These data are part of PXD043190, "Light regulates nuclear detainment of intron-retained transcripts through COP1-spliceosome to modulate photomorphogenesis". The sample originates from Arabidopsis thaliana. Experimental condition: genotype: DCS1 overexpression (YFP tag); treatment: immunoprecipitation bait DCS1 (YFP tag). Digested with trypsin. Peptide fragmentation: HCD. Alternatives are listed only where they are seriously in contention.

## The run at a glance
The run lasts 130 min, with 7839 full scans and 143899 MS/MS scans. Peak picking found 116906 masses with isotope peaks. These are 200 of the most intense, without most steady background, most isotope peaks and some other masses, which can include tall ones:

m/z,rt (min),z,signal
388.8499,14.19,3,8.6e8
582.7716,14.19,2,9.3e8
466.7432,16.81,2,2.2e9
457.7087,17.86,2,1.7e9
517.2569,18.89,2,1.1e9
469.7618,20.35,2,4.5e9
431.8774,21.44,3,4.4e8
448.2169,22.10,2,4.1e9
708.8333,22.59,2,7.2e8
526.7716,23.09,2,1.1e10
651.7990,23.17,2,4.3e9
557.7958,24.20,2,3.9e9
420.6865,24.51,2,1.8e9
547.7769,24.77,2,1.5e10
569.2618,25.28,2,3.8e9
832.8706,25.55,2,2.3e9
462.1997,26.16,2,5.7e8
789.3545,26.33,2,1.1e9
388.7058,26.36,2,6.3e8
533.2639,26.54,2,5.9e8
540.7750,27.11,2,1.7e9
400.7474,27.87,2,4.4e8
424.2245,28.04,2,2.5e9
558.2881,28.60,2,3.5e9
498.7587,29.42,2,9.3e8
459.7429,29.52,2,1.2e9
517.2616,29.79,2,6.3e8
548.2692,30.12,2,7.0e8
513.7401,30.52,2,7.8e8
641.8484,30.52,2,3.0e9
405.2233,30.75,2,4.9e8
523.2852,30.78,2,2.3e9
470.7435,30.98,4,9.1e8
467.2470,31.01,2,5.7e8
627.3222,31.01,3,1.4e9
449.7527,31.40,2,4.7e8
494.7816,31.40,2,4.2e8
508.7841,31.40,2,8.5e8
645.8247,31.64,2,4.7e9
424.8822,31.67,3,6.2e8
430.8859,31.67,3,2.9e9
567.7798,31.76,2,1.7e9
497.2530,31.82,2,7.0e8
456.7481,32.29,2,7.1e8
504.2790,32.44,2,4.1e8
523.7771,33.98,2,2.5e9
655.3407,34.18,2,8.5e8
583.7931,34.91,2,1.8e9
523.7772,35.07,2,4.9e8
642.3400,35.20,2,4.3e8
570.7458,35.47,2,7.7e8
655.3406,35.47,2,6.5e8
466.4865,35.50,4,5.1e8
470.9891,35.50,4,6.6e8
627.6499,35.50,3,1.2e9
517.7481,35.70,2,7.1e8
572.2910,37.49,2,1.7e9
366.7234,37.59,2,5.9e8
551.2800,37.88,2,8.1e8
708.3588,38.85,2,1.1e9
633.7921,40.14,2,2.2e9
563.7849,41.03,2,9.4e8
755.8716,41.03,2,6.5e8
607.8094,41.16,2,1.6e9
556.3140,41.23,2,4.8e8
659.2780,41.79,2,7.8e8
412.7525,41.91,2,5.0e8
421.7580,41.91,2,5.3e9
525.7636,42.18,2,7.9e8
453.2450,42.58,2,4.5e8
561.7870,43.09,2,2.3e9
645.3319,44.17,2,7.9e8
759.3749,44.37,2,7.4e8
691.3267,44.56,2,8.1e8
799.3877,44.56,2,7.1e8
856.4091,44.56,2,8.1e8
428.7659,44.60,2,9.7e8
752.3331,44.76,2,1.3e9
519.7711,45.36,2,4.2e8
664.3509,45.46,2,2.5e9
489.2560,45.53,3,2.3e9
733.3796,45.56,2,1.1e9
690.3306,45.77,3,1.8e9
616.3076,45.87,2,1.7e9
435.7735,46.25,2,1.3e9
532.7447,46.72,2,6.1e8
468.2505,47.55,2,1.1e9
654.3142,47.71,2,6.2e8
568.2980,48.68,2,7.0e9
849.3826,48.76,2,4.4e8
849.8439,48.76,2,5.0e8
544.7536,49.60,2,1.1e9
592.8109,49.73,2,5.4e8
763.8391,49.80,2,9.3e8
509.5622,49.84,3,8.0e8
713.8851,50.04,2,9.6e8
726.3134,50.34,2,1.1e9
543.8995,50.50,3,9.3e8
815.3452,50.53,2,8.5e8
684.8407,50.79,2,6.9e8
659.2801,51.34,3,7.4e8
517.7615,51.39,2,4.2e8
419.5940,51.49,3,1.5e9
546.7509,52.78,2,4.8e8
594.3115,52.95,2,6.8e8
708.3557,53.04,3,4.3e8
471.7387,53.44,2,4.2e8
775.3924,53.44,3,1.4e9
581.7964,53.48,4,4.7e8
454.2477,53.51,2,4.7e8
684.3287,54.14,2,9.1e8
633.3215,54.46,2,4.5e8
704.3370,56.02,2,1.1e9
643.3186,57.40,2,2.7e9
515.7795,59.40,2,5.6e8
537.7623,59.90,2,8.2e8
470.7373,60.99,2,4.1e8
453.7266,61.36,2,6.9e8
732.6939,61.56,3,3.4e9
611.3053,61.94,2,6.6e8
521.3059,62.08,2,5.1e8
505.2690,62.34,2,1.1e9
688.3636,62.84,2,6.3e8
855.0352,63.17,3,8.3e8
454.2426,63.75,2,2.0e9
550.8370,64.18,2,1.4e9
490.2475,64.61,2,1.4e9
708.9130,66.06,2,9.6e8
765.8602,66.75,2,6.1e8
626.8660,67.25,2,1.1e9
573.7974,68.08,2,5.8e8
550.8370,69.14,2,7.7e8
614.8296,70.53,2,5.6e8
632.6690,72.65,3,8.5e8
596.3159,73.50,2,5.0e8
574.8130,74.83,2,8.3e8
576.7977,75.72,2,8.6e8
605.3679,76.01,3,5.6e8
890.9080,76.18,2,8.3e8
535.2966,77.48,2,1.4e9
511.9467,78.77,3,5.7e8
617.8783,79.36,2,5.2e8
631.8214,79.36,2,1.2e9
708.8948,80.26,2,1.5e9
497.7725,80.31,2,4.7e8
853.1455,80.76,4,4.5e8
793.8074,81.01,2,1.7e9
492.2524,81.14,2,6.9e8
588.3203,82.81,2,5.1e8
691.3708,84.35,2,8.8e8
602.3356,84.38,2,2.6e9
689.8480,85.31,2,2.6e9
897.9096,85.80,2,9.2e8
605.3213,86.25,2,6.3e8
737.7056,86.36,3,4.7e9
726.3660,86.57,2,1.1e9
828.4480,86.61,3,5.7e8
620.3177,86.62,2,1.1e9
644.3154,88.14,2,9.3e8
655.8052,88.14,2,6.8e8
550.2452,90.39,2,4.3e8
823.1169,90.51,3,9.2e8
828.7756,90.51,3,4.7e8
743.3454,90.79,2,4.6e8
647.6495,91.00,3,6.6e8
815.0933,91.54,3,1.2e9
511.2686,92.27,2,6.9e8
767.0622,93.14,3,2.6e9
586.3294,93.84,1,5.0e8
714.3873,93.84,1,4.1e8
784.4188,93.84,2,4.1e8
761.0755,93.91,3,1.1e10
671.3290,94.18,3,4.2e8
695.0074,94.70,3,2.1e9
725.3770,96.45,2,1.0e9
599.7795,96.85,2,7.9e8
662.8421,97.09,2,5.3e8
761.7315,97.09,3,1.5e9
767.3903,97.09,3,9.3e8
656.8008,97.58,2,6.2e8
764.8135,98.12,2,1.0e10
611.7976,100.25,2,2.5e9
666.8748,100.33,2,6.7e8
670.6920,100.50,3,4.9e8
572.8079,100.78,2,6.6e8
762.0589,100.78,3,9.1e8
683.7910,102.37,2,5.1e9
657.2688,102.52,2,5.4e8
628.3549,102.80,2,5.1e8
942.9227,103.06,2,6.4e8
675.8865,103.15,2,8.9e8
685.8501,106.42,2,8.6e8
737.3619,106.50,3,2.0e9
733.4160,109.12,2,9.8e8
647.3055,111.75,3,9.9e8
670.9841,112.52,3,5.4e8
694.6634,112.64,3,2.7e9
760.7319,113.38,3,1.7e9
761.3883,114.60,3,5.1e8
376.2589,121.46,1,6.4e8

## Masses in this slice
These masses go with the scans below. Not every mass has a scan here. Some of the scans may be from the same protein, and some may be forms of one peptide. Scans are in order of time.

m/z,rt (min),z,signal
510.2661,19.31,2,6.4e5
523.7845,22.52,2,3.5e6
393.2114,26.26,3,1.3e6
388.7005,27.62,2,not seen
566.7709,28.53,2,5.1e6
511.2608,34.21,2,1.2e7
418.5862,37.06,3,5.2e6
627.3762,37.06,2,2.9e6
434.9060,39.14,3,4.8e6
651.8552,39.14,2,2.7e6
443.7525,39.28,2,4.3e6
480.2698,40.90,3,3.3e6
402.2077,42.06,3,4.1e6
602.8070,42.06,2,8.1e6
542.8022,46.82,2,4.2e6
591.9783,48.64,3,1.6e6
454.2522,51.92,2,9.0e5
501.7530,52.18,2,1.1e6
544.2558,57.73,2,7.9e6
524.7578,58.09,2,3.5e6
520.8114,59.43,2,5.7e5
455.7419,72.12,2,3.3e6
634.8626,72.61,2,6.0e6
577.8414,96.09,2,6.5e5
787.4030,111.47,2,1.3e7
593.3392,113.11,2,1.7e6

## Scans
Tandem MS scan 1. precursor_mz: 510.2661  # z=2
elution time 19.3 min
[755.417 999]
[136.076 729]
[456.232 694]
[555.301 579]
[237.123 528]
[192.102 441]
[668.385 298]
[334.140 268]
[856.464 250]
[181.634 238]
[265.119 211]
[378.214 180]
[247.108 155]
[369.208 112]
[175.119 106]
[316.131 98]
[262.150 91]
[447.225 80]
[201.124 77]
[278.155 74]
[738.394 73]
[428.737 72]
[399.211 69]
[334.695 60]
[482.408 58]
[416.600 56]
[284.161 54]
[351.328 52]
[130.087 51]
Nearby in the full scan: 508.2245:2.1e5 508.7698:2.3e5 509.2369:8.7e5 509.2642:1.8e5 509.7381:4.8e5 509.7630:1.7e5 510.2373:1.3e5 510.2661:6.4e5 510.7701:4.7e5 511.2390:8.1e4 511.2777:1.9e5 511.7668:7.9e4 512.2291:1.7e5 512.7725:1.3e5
Peptide: YTSLVGHSR (prob. 99%)
Protein: Chlorophyllase-1 (CLH1, O22527)
Ion assignments:
mz,ion
755.417,y7
136.076,Imm-Y
456.232,y4
555.301,y5
237.123,a2
668.385,y6
334.140,b3-18
856.464,y8
265.119,b2
378.214,y7^2
247.108,b2-18
369.208,y7-18^2
175.119,y1
262.150,y2
447.225,b4-18
201.124,int(SL)
278.155,y5^2
738.394,y7-17
428.737,y8^2
399.211,y3
334.695,y6^2

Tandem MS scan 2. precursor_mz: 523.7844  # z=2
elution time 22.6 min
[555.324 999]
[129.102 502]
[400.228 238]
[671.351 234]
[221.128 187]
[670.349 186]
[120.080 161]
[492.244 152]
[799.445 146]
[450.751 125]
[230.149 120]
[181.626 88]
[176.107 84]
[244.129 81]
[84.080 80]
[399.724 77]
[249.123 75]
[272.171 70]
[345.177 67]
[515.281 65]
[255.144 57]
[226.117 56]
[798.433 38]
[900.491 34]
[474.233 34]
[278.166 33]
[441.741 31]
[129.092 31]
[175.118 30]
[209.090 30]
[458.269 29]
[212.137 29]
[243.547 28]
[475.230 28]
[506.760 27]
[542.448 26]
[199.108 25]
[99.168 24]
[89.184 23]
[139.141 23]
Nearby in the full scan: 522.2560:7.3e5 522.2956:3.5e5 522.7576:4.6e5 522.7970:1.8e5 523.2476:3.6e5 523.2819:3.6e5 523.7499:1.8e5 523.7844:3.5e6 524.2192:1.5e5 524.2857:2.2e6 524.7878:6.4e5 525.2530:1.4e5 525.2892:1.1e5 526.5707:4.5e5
Peptide: FTKDPSVPR (prob. 99%)
Protein: ATP synthase subunit O, mitochondrial (At5g13450, Q96251)
Ion assignments:
mz,ion
555.324,y5
221.128,a2
670.349,y6
120.080,Imm-F
492.244,b4
230.149,int(TK)
244.129,int(KD)
84.080,Imm-K-17
399.724,y7^2
249.123,b2
272.171,y2
345.177,int(TKD)
515.281,precursor-17^2
255.144,y2-17
798.433,y7
474.233,b4-18
278.166,y5^2
441.741,y8-17^2
175.118,y1
458.269,y4
212.137,int(TK-18)

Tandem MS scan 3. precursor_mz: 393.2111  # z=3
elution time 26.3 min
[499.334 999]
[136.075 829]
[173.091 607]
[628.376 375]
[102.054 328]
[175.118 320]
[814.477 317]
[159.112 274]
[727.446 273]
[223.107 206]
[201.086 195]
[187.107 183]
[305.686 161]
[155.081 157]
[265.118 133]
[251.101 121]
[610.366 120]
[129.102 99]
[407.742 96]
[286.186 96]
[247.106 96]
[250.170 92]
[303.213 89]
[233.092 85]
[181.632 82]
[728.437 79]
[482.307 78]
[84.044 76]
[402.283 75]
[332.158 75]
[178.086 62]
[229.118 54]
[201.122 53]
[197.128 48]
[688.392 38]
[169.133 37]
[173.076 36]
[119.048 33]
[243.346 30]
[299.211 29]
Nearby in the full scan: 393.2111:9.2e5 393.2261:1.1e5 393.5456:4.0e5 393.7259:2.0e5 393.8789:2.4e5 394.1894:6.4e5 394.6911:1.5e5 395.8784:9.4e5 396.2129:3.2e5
Peptide: AEYSVEPVKR (prob. 99%)
Protein: Valyl-tRNA synthetase (AT9943_LOCUS19329, A0A7G2F850)
Ion assignments:
mz,ion
499.334,y4
136.075,Imm-Y
173.091,a2
628.376,y5
102.054,Imm-E
175.118,y1
814.477,y7
159.112,int(SV-28)
727.446,y6
223.107,int(YS-28)
201.086,b2
187.107,int(SV)
305.686,y5-18^2
251.101,int(YS)
610.366,y5-18
407.742,y7^2
286.186,y2-17
250.170,y4^2
303.213,y2
233.092,int(YS-18)
482.307,y4-17
84.044,Imm-E-18
402.283,y3
229.118,int(VE)
201.122,int(VE-28)
197.128,int(PV)
169.133,int(PV-28)

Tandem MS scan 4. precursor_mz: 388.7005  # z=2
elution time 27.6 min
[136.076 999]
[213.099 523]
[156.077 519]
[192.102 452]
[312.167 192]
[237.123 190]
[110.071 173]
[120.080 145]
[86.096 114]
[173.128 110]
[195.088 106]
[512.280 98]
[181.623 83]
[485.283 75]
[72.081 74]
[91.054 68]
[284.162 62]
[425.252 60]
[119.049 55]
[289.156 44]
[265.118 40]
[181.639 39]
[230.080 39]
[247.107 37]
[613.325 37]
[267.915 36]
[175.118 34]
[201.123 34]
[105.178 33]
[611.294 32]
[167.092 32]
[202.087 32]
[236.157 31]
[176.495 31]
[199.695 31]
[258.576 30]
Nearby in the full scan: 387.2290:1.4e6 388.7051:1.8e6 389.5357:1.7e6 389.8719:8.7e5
Against scan 1, the neutral mass is about 243.13 Da lighter. Recurring here: scan 1's b2. Moved by the same mass: scan 1's y3 to 156.077 (y1 here), y4 to 213.099 (y2 here), y5 to 312.167 (y3 here), y6 to 425.252 (y4 here), y7 to 512.280 (y5 here).
Peptide: YTSLVGH (prob. 99%)
Protein: Chlorophyllase-1 (CLH1, O22527)
Ion assignments:
mz,ion
136.076,Imm-Y
213.099,y2
156.077,y1
312.167,y3
237.123,a2
110.071,Imm-H
86.096,Imm-L/I
173.128,int(SL-28)
195.088,y2-18
512.280,y5
72.081,Imm-V
425.252,y4
265.118,b2
247.107,b2-18
613.325,y6
201.123,int(SL)

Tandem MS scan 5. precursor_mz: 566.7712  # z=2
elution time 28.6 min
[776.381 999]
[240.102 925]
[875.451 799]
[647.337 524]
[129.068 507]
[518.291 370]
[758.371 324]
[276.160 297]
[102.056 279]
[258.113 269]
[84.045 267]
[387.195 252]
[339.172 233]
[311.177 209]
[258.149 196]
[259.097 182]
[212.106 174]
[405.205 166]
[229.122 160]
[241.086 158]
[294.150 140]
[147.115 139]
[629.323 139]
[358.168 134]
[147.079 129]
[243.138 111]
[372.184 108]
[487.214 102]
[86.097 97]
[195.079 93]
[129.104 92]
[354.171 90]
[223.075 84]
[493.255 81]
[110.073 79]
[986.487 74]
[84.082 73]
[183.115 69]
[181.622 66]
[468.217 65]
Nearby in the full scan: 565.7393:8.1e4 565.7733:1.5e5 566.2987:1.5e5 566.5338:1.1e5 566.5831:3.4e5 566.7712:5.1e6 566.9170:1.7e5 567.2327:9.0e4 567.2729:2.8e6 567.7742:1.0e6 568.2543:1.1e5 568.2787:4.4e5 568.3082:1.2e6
Peptide: EQVEELEEK (prob. 99%)
Protein: Valyl-tRNA synthetase (AT9943_LOCUS19329, A0A7G2F850)
Ion assignments:
mz,ion
776.381,y6
240.102,b2-18
875.451,y7
647.337,y5
518.291,y4
758.371,y6-18
276.160,y2
102.056,a1
258.113,b2
84.045,Imm-E-18
387.195,y3-18
339.172,b3-18
258.149,y2-18
259.097,int(EE)
405.205,y3
229.122,int(VE)
241.086,b2-17
147.115,y1
629.323,y5-18
358.168,int(VEE)
243.138,int(EL)
372.184,int(EEL)
86.097,Imm-L/I
129.104,y1-18
354.171,int(EEL-18)
493.255,y8-18^2
986.487,y8-17
84.082,Imm-K-17
468.217,b4-18

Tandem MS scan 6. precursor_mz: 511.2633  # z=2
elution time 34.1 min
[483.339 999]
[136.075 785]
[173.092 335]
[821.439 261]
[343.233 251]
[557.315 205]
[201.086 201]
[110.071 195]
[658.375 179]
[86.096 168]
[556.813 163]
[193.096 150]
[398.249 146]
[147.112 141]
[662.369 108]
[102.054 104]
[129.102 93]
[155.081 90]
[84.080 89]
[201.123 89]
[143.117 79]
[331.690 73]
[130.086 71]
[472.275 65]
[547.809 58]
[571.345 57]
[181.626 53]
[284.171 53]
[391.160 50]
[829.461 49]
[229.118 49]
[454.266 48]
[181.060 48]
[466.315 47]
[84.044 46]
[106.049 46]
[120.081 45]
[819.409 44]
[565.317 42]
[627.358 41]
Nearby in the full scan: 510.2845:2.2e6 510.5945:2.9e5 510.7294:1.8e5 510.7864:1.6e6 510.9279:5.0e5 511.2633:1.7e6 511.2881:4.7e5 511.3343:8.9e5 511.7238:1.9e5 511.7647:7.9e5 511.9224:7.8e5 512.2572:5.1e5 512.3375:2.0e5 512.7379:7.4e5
Against scan 3, this peptide measures about 156.10 Da lighter. Recurring here: scan 3's b2. Moved by the same mass: scan 3's y2 to 147.112 (y1 here), y4 to 343.233 (y3 here), y5 to 472.275 (y4 here), y6 to 571.345 (y5 here), y7 to 658.375 (y6 here).
Peptide: AEYSVEPVK (prob. 98%)
Protein: Valyl-tRNA synthetase (AT9943_LOCUS19329, A0A7G2F850)
Ion assignments:
mz,ion
136.075,Imm-Y
173.092,a2
821.439,y7
343.233,y3
201.086,b2
658.375,y6
147.112,y1
102.054,Imm-E
129.102,y1-18
84.080,Imm-K-17
201.123,int(VE-28)
130.086,y1-17
472.275,y4
571.345,y5
229.118,int(VE)
454.266,y4-18
84.044,Imm-E-18

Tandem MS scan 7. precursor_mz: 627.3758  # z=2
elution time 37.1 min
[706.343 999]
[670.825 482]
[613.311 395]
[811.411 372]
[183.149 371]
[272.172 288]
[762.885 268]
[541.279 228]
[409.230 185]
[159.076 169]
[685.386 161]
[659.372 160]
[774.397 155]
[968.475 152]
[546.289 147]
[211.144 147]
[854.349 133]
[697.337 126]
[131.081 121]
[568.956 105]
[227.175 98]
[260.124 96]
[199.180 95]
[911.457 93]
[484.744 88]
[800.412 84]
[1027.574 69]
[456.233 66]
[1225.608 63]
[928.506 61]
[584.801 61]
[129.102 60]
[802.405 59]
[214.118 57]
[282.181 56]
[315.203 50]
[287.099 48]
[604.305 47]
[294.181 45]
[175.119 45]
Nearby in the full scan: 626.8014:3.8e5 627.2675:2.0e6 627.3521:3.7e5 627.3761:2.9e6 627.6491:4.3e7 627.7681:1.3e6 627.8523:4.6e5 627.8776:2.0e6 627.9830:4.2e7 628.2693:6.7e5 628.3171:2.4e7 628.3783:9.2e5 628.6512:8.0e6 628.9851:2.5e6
Peptide: LIVKDPSVSPAK (prob. 90%)
Protein: Chlorophyllase-1 (CLH1, O22527)
Ion assignments:
mz,ion
685.386,y7
227.175,b2
199.180,a2
800.412,y8
1027.574,y10
928.506,y9
129.102,y1-18
315.203,y3

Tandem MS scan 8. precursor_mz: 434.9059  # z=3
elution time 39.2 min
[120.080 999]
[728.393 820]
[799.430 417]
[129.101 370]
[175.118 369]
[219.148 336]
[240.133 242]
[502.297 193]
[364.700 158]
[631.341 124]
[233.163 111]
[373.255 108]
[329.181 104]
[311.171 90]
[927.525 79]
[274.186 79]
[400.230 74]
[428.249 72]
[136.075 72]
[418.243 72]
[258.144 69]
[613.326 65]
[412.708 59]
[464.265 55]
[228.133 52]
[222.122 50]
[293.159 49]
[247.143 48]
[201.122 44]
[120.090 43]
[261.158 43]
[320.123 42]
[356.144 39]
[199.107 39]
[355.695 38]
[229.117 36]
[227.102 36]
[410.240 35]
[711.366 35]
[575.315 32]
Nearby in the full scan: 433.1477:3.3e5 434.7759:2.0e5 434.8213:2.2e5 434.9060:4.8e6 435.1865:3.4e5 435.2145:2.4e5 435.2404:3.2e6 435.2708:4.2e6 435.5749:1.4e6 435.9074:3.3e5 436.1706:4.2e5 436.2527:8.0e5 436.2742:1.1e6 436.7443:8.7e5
Peptide: FVEKAPEEVVR (prob. 99%)
Protein: Valyl-tRNA synthetase (AT9943_LOCUS19329, A0A7G2F850)
Ion assignments:
mz,ion
120.080,Imm-F
728.393,y6
799.430,y7
175.118,y1
219.148,a2
240.133,int(EK-18)
502.297,y4
364.700,y6^2
631.341,y5
373.255,y3
329.181,int(EKA)
311.171,int(EKA-18)
927.525,y8
274.186,y2
428.249,int(VEKA)
258.144,int(EK)
613.326,y5-18
464.265,y8^2
247.143,b2
201.122,int(VE-28)
356.144,int(PEE)
199.107,int(PE-28)
355.695,y6-18^2
229.117,int(VE)
227.102,int(PE)
711.366,y6-17
575.315,b5

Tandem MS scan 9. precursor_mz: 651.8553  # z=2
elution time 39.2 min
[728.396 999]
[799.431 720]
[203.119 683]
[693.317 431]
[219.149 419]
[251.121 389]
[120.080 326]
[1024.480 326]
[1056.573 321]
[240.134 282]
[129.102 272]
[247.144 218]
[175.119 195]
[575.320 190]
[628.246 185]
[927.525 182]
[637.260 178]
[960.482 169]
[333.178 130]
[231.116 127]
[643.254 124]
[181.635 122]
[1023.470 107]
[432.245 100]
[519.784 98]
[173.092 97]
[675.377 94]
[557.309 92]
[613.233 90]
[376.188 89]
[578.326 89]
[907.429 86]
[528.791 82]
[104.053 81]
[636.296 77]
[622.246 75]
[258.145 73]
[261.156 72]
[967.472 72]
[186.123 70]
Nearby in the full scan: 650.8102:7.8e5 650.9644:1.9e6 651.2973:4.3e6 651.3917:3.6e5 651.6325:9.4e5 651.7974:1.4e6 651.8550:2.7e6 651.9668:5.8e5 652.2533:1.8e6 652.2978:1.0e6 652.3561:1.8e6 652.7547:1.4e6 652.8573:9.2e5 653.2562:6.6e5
The same neutral mass as scan 8, in a different charge state and at about the same time. The peaks in common include scan 8's b2, b5, y1, y6, y7 and y8.
Peptide: FVEKAPEEVVR (prob. 99%)
Protein: Valyl-tRNA synthetase (AT9943_LOCUS19329, A0A7G2F850)
Ion assignments:
mz,ion
728.396,y6
799.431,y7
219.149,a2
120.080,Imm-F
1056.573,y9
240.134,int(EK-18)
247.144,b2
175.119,y1
575.320,b5
927.525,y8
519.784,y9-18^2
557.309,b5-18
376.188,b3
578.326,y10^2
528.791,y9^2
258.145,int(EK)

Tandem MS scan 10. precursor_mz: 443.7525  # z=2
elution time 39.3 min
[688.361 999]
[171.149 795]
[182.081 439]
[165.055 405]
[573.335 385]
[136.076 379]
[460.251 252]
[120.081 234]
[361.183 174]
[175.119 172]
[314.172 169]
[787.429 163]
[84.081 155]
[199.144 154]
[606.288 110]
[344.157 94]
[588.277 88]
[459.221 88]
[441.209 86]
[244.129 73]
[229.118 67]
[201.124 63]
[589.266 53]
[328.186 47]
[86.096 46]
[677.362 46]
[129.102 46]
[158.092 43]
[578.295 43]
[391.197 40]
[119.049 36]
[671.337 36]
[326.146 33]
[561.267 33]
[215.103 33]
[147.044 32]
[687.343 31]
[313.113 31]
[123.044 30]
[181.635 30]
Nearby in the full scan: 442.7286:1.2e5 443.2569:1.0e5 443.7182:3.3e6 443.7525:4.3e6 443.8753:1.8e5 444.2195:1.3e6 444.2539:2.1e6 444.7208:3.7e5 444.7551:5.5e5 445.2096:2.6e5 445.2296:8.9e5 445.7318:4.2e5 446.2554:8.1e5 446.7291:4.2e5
Peptide: VVDLVGER (prob. 99%)
Protein: Uncharacterized protein (At5g64250, A0A654GDX4)
Ion assignments:
mz,ion
688.361,y6
171.149,a2
573.335,y5
460.251,y4
361.183,y3
175.119,y1
314.172,b3
787.429,y7
199.144,b2
344.157,y3-17
229.118,int(DL)
201.124,int(DL-28)
328.186,int(VDL)
86.096,Imm-L/I
158.092,y1-17
671.337,y6-17
215.103,int(VD)

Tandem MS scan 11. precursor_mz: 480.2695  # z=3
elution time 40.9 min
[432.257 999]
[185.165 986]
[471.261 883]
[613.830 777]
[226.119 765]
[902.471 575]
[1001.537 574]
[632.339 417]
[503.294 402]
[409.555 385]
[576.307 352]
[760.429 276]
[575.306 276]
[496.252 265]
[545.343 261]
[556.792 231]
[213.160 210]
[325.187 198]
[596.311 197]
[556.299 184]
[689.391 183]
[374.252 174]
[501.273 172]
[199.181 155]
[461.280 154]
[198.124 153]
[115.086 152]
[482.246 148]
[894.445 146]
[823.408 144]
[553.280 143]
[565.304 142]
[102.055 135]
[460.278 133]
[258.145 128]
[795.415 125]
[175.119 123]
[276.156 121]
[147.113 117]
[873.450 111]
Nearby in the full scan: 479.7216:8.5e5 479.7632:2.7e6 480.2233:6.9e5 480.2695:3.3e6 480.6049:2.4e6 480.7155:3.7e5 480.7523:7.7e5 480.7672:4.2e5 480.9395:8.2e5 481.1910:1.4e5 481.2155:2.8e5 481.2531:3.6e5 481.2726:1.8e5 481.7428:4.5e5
Peptide: VIPQVGNVEEARK (prob. 99%)
Protein: Uncharacterized protein (At5g64250, A0A654GDX4)
Ion assignments:
mz,ion
185.165,a2
613.830,y11^2
226.119,int(PQ)
902.471,y8
1001.537,y9
632.339,y5
503.294,y4
409.555,y11^3
496.252,int(PQVGN)
556.792,y10-17^2
213.160,b2
325.187,int(PQV)
556.299,y10-18^2
374.252,y3
501.273,y9^2
198.124,int(PQ-28)
565.304,y10^2
102.055,Imm-E
147.113,y1

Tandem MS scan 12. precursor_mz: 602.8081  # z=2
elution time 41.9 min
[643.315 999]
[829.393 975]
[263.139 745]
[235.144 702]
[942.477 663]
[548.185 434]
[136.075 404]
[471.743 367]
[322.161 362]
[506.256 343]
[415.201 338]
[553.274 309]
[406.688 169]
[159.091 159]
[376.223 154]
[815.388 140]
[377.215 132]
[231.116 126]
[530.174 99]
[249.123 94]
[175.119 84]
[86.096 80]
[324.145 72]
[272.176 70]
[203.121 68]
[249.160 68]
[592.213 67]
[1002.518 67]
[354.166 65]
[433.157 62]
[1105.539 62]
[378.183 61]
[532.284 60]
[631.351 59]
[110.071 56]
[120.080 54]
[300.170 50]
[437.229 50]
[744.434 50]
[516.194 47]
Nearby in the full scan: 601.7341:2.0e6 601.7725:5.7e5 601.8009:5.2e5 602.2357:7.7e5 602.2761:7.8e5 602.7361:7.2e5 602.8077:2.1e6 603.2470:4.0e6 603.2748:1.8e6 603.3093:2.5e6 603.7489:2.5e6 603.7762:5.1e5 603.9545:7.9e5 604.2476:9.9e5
Peptide: VYLWHETTR (prob. 99%)
Protein: Photosystem I iron-sulfur center (psaC, P62090)
Ion assignments:
mz,ion
643.315,y5
829.393,y6
263.139,b2
235.144,a2
942.477,y7
136.075,Imm-Y
471.743,y7^2
322.161,y5^2
506.256,y4
415.201,y6^2
553.274,y8^2
406.688,y6-17^2
159.091,Imm-W
376.223,b3
377.215,y3
175.119,y1
86.096,Imm-L/I
324.145,int(WH)
272.176,int(LW-28)
1105.539,y8
110.071,Imm-H
300.170,int(LW)
437.229,int(LWH)

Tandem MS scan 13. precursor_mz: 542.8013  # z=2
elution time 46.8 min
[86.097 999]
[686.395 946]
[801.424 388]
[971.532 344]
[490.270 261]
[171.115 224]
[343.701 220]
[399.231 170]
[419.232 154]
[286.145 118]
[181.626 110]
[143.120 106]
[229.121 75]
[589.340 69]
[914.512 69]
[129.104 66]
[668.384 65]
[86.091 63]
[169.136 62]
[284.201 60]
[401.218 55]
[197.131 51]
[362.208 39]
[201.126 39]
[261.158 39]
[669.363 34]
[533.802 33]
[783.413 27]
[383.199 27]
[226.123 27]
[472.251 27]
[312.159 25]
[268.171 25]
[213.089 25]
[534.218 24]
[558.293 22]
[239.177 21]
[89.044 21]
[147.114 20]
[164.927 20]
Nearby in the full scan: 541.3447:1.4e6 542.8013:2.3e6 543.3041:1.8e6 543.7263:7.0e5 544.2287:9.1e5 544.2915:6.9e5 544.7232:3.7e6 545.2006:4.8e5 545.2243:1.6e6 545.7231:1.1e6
Peptide: IGIDPVAGTNK (prob. 99%)
Protein: Chlorophyllase-1 (CLH1, O22527)
Ion assignments:
mz,ion
86.097,Imm-L/I
686.395,y7
801.424,y8
971.532,y10
490.270,y5
171.115,b2
343.701,y7^2
399.231,b4
419.232,y4
286.145,int(GID)
143.120,a2
229.121,int(ID)
589.340,y6
914.512,y9
129.104,y1-18
668.384,y7-18
169.136,int(PV-28)
284.201,b3
401.218,y4-18
197.131,int(PV)
362.208,y3
201.126,int(ID-28)
261.158,y2
669.363,y7-17
533.802,precursor-18^2
783.413,y8-18
383.199,int(GIDP)
312.159,int(DPV)
268.171,int(PVA)
213.089,int(DP)
147.114,y1

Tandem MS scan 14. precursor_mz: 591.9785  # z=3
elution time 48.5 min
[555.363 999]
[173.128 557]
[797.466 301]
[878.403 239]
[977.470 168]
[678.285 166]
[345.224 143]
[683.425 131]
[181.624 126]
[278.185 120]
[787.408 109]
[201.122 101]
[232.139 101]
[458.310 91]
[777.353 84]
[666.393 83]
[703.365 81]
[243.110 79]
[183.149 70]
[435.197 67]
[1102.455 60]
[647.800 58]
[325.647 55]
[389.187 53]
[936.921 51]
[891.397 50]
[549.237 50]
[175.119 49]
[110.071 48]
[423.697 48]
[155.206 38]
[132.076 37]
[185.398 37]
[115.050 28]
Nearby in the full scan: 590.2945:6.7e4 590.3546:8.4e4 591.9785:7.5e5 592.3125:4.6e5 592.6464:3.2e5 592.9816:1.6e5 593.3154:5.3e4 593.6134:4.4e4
Peptide: SLPAHENEVNQPIIGR (prob. 99%)
Protein: Uncharacterized protein (At5g64250, A0A654GDX4)
Ion assignments:
mz,ion
555.363,y5
173.128,a2
797.466,y7
878.403,b8
977.470,b9
678.285,int(PAHENE)
345.224,y3
683.425,y6
278.185,y5^2
787.408,y14^2
201.122,b2
232.139,y2
458.310,y4
666.393,y6-17
703.365,y12^2
243.110,int(NQ)
435.197,int(PAHE)
175.119,y1
110.071,Imm-H

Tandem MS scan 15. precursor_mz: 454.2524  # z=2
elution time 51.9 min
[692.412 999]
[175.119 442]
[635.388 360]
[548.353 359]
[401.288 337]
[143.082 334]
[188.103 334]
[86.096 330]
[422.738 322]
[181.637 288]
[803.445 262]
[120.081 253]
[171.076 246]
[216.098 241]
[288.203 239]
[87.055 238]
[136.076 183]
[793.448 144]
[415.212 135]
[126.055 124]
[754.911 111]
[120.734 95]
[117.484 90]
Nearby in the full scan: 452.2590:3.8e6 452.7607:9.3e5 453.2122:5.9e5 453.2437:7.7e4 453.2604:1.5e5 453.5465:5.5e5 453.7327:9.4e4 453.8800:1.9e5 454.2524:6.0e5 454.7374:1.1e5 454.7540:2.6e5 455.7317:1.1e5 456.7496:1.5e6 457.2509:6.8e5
Peptide: NTGSFLLR (prob. 99%)
Protein: Probable xyloglucan 6-xylosyltransferase 5 (XXT5, Q9CA75) (or a close relative)
Ion assignments:
mz,ion
692.412,y6
175.119,y1
635.388,y5
548.353,y4
401.288,y3
188.103,a2
86.096,Imm-L/I
120.081,Imm-F
216.098,b2
288.203,y2
87.055,a1

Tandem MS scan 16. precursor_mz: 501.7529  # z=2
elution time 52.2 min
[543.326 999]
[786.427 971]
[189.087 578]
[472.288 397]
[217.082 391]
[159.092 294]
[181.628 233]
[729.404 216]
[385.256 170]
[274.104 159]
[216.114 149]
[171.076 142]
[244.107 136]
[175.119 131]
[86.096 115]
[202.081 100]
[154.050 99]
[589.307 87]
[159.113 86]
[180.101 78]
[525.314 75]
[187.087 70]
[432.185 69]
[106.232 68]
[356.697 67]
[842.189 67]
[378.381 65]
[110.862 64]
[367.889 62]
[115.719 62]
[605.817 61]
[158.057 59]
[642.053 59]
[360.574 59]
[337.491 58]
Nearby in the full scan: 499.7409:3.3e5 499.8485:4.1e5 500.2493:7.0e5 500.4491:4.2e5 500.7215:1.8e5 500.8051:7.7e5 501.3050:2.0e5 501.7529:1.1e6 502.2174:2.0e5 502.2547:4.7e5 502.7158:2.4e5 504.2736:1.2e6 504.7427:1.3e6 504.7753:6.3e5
Peptide: SEGWASPLR (prob. 99%)
Protein: ATP-sulfurylase 3, chloroplastic (APS3, O23324)
Ion assignments:
mz,ion
543.326,y5
786.427,y7
189.087,a2
472.288,y4
217.082,b2
159.092,Imm-W
729.404,y6
385.256,y3
274.104,b3
216.114,int(GW-28)
244.107,int(GW)
175.119,y1
86.096,Imm-L/I
525.314,y5-18

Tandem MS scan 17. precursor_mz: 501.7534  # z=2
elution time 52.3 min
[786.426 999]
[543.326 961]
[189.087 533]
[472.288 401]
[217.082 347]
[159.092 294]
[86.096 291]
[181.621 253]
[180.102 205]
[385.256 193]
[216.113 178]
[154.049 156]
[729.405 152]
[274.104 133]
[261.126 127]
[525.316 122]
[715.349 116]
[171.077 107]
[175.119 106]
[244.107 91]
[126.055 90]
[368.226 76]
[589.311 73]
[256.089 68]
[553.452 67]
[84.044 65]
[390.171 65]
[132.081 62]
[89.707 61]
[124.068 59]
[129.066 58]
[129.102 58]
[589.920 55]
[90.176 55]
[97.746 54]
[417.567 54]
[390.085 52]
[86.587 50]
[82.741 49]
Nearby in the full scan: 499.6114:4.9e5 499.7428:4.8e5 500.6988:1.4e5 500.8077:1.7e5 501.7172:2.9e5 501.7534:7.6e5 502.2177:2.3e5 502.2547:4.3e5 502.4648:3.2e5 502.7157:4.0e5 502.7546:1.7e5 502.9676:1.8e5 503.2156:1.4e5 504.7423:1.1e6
The same precursor as scan 16 and at about the same time. Recurring here: scan 16's b2, b3, y1, y3, y4, y5, y6 and y7.
Peptide: SEGWASPLR (prob. 99%)
Protein: ATP-sulfurylase 3, chloroplastic (APS3, O23324)
Ion assignments:
mz,ion
786.426,y7
543.326,y5
189.087,a2
472.288,y4
217.082,b2
159.092,Imm-W
86.096,Imm-L/I
385.256,y3
216.113,int(GW-28)
729.405,y6
274.104,b3
525.316,y5-18
175.119,y1
244.107,int(GW)
368.226,y3-17
84.044,Imm-E-18

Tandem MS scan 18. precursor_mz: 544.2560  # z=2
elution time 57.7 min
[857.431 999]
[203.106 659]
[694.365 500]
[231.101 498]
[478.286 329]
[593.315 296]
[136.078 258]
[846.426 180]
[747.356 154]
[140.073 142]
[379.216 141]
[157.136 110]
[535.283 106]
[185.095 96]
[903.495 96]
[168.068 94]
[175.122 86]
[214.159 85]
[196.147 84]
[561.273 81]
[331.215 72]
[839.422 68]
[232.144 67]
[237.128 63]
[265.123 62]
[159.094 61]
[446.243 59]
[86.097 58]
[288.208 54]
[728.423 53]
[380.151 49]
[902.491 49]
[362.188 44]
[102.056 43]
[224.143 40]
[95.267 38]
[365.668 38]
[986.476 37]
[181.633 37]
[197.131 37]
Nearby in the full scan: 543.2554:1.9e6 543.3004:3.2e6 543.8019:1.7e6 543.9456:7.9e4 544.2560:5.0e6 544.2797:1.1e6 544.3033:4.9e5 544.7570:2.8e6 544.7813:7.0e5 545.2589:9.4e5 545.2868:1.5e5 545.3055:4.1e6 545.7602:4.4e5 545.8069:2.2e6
Peptide: TEYTDVFGR (prob. 99%)
Protein: Uncharacterized protein (At5g64250, A0A654GDX4)
Ion assignments:
mz,ion
857.431,y7
203.106,a2
694.365,y6
231.101,b2
478.286,y4
593.315,y5
136.078,Imm-Y
379.216,y3
175.122,y1
839.422,y7-18
232.144,y2
237.128,int(YT-28)
265.123,int(YT)
380.151,int(YTD)
362.188,y3-17
102.056,Imm-E
986.476,y8

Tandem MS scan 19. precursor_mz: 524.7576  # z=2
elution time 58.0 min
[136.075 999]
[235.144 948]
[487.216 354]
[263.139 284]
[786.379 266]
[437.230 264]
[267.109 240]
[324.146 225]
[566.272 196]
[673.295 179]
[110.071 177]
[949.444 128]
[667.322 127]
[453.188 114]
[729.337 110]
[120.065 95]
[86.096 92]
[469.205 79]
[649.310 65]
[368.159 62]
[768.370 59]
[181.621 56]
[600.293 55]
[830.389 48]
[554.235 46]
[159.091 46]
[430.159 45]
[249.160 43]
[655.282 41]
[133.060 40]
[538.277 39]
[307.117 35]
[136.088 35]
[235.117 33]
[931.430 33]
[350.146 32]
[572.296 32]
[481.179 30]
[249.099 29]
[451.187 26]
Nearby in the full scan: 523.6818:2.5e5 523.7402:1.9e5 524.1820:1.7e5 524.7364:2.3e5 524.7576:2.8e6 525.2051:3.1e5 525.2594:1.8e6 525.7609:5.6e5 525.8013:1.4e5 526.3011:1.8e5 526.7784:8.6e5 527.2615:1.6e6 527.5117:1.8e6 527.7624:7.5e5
Relative to scan 12, the neutral mass is about 156.10 Da lighter. Recurring here: scan 12's b2. Moved by the same mass: scan 12's y5 to 487.216 (y4 here), y6 to 673.295 (y5 here), y7 to 786.379 (y6 here), y8 to 949.444 (y7 here).
Peptide: VYLWHETT (prob. 99%)
Protein: Photosystem I iron-sulfur center (psaC, P62090)
Ion assignments:
mz,ion
136.075,Imm-Y
235.144,a2
487.216,y4
263.139,b2
786.379,y6
437.230,int(LWH)
267.109,int(HE)
324.146,int(WH)
566.272,int(LWHE)
673.295,y5
110.071,Imm-H
949.444,y7
453.188,int(WHE)
120.065,y1
86.096,Imm-L/I
469.205,y4-18
368.159,int(HET)
768.370,y6-18
600.293,int(YLWH)
554.235,int(WHET)
159.091,Imm-W
655.282,y5-18
931.430,y7-18
350.146,int(HET-18)
249.099,int(HE-18)

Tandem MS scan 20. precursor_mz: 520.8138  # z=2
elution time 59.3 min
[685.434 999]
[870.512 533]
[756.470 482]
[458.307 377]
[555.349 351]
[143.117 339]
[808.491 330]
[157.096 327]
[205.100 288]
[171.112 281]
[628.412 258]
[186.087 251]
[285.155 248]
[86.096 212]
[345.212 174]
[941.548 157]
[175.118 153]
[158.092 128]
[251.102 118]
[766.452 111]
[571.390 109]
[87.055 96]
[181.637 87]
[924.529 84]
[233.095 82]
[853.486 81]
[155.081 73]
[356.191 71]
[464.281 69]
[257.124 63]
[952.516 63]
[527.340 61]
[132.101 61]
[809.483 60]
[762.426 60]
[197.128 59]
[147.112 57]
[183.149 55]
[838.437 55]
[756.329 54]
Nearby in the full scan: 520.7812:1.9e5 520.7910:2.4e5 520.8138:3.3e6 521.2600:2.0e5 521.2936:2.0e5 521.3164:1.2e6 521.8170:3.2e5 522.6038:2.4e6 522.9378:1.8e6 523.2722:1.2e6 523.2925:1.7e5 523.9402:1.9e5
Peptide: VANAGGIGLLR (prob. 99%)
Protein: Uncharacterized protein (At5g64250, A0A654GDX4)
Ion assignments:
mz,ion
685.434,y7
870.512,y9
756.470,y8
458.307,y4
143.117,a2
171.112,b2
628.412,y6
186.087,int(AN)
285.155,b3
86.096,Imm-L/I
941.548,y10
175.118,y1
158.092,y1-17
571.390,y5
87.055,Imm-N
924.529,y10-17
853.486,y9-17
356.191,b4
257.124,int(ANA)

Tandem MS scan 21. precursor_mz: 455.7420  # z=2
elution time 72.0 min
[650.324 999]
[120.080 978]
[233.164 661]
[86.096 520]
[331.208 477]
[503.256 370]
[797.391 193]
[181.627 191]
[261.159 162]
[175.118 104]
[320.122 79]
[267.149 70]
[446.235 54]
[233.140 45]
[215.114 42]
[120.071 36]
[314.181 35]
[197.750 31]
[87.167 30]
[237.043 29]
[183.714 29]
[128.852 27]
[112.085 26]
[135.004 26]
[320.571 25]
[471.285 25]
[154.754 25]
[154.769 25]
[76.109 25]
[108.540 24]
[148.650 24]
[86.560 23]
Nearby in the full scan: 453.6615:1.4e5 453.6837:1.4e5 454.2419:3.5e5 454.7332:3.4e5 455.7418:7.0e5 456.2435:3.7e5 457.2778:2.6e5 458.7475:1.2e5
Peptide: LFFGDVGR (prob. 99%)
Protein: Valyl-tRNA synthetase (AT9943_LOCUS19329, A0A7G2F850)
Ion assignments:
mz,ion
650.324,y6
120.080,Imm-F
233.164,a2
86.096,Imm-L/I
331.208,y3
503.256,y5
797.391,y7
261.159,b2
175.118,y1
320.122,int(FGD)
446.235,y4
215.114,y2-17
314.181,y3-17
112.085,Imm-R-17

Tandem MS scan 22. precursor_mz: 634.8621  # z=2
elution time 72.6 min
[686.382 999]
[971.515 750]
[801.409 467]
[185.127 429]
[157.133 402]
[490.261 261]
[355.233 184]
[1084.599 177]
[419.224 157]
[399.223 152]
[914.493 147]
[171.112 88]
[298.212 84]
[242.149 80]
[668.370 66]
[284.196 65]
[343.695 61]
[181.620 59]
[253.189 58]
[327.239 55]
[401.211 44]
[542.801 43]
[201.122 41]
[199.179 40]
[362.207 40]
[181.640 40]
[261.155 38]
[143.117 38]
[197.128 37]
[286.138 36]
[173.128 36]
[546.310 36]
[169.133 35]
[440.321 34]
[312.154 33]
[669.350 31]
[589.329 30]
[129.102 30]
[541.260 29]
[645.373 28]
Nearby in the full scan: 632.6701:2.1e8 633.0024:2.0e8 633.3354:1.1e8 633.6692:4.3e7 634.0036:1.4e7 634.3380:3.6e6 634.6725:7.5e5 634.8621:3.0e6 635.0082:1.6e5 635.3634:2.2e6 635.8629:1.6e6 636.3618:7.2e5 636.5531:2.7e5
Compared with scan 13, this peptide measures about 184.12 Da heavier. Shared peaks include scan 13's y4, y5, y6, y7, y7^2, y8, y9 and y10. Moved by the same mass: scan 13's b2 to 355.233 (b4 here).
Peptide: ALIGIDPVAGTNK (prob. 99%)
Protein: Chlorophyllase-1 (CLH1, O22527)
Ion assignments:
mz,ion
686.382,y7
971.515,y10
801.409,y8
185.127,b2
157.133,a2
490.261,y5
355.233,b4
1084.599,y11
419.224,y4
399.223,int(IGID)
914.493,y9
171.112,int(IG)
298.212,b3
668.370,y7-18
284.196,int(LIG)
343.695,y7^2
327.239,a4
401.211,y8^2
542.801,y11^2
362.207,y3
261.155,y2
143.117,int(IG-28)
197.128,int(PV)
286.138,int(GID)
169.133,int(PV-28)
312.154,int(DPV)
669.350,y7-17
589.329,y6
129.102,y1-18

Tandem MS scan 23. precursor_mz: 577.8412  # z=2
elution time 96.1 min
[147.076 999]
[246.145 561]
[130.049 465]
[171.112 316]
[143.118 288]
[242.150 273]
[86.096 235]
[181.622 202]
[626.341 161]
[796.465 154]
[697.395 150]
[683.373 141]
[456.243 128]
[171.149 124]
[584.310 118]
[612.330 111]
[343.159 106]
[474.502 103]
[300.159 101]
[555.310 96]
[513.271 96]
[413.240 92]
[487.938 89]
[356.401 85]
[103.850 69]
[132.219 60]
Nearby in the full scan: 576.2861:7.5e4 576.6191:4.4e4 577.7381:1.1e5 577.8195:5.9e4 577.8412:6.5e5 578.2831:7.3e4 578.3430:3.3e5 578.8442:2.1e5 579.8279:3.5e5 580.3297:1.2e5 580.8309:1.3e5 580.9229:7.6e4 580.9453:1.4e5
Peptide: AVAVGVDAIIVQ (prob. 99%)
Protein: Uncharacterized protein (At5g64250, A0A654GDX4)
Ion assignments:
mz,ion
147.076,y1
246.145,y2
130.049,y1-17
171.112,b2
143.118,a2
242.150,b3
86.096,Imm-L/I
796.465,b9
683.373,b8
612.330,b7
343.159,int(GVDA)
413.240,int(DAII)

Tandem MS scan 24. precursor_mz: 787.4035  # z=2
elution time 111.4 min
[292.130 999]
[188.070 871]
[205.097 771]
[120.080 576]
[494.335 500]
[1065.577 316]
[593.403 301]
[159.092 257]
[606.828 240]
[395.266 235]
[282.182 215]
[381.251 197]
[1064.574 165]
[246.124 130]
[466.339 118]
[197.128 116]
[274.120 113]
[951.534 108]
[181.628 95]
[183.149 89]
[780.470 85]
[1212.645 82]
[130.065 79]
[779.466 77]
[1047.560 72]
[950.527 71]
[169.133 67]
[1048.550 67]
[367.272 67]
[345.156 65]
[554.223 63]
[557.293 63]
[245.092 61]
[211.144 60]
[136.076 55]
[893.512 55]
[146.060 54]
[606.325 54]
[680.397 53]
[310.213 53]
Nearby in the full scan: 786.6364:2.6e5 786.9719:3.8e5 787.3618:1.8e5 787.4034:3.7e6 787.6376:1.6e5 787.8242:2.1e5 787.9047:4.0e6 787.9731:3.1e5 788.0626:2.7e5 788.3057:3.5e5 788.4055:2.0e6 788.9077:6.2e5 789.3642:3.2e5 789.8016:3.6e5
Peptide: VPIALVGENGNFASW (prob. 99%)
Protein: ATP synthase subunit O, mitochondrial (At5g13450, Q96251)
Ion assignments:
mz,ion
292.130,y2
205.097,y1
120.080,Imm-F
494.335,b5
593.403,b6
159.092,Imm-W
395.266,int(PIAL)
282.182,int(PIA)
381.251,b4
1064.574,b11
466.339,a5
197.128,b2
274.120,y2-18
183.149,int(PI-28)
779.466,b8
950.527,b10
169.133,a2
345.156,y3-18
211.144,int(PI)
893.512,b9
310.213,b3

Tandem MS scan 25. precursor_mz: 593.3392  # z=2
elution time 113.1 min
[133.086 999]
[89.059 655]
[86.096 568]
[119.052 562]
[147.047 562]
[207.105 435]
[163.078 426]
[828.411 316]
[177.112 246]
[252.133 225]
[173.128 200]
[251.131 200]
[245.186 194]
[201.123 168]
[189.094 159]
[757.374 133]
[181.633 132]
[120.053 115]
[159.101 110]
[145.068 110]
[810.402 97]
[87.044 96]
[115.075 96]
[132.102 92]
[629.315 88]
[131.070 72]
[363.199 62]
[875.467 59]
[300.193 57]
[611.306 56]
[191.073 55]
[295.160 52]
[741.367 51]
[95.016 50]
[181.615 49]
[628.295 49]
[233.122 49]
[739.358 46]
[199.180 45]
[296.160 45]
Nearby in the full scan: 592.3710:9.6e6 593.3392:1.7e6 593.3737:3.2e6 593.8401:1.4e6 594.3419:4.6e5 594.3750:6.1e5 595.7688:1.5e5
Peptide: SLVEEAQALIL (prob. 99%)
Protein: Uncharacterized protein (At5g64250, A0A654GDX4)
Ion assignments:
mz,ion
86.096,Imm-L/I
828.411,b8
173.128,a2
245.186,y2
201.123,b2
757.374,b7
810.402,b8-18
132.102,y1
629.315,b6
300.193,b3
611.306,b6-18
739.358,b7-18

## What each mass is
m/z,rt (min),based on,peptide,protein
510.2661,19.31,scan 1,YTSLVGHSR,CLH1
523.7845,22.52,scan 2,FTKDPSVPR,At5g13450
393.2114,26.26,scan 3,AEYSVEPVKR,Valyl-tRNA synthetase (A0A7G2F850)
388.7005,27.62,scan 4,YTSLVGH,CLH1
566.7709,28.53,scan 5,EQVEELEEK,Valyl-tRNA synthetase (A0A7G2F850)
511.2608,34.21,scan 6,AEYSVEPVK,Valyl-tRNA synthetase (A0A7G2F850)
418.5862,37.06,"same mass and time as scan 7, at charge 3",LIVKDPSVSPAK,CLH1
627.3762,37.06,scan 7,LIVKDPSVSPAK,CLH1
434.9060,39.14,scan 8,FVEKAPEEVVR,Valyl-tRNA synthetase (A0A7G2F850)
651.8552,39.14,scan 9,FVEKAPEEVVR,Valyl-tRNA synthetase (A0A7G2F850)
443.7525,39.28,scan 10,VVDLVGER,Uncharacterized protein (A0A654GDX4)
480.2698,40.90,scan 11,VIPQVGNVEEARK,Uncharacterized protein (A0A654GDX4)
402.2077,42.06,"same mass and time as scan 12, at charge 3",VYLWHETTR,psaC
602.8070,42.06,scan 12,VYLWHETTR,psaC
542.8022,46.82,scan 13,IGIDPVAGTNK,CLH1
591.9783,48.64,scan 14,SLPAHENEVNQPIIGR,Uncharacterized protein (A0A654GDX4)
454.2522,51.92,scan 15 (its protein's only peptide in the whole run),NTGSFLLR,XXT5 (or a close relative) (rests on one peptide)
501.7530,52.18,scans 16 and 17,SEGWASPLR,APS3
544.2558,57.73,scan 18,TEYTDVFGR,Uncharacterized protein (A0A654GDX4)
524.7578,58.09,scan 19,VYLWHETT,psaC
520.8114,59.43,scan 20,VANAGGIGLLR,Uncharacterized protein (A0A654GDX4)
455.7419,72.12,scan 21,LFFGDVGR,Valyl-tRNA synthetase (A0A7G2F850)
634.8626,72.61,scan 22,ALIGIDPVAGTNK,CLH1
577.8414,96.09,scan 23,AVAVGVDAIIVQ,Uncharacterized protein (A0A654GDX4)
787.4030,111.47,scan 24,VPIALVGENGNFASW,At5g13450
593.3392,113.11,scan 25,SLVEEAQALIL,Uncharacterized protein (A0A654GDX4)

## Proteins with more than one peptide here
- Scans 1, 4, 7, 13 and 22: 5 peptides of Chlorophyllase-1 (CLH1, O22527). These scans cover residues 131-139, 163-175 and 298-309 of its 324 residues.
- Scans 2 and 24: 2 peptides of ATP synthase subunit O, mitochondrial (At5g13450, Q96251). These scans cover residues 49-63 and 97-105 of its 238 residues.
- Scans 3, 5, 6, 8, 9 and 21: 5 peptides of Valyl-tRNA synthetase (AT9943_LOCUS19329, A0A7G2F850). These scans cover residues 1500-1507, 1613-1622, 1719-1729 and 1733-1741 of its 2462 residues.
- Scans 10, 11, 14, 18, 20, 23 and 25: 7 peptides of Uncharacterized protein (At5g64250, A0A654GDX4). These scans cover residues 29-39, 111-135, 156-163, 218-226, 247-262 and 314-324 of its 333 residues.
- Scans 12 and 19: 2 peptides of Photosystem I iron-sulfur center (psaC, P62090). These scans cover residues 67-75 of its 81 residues.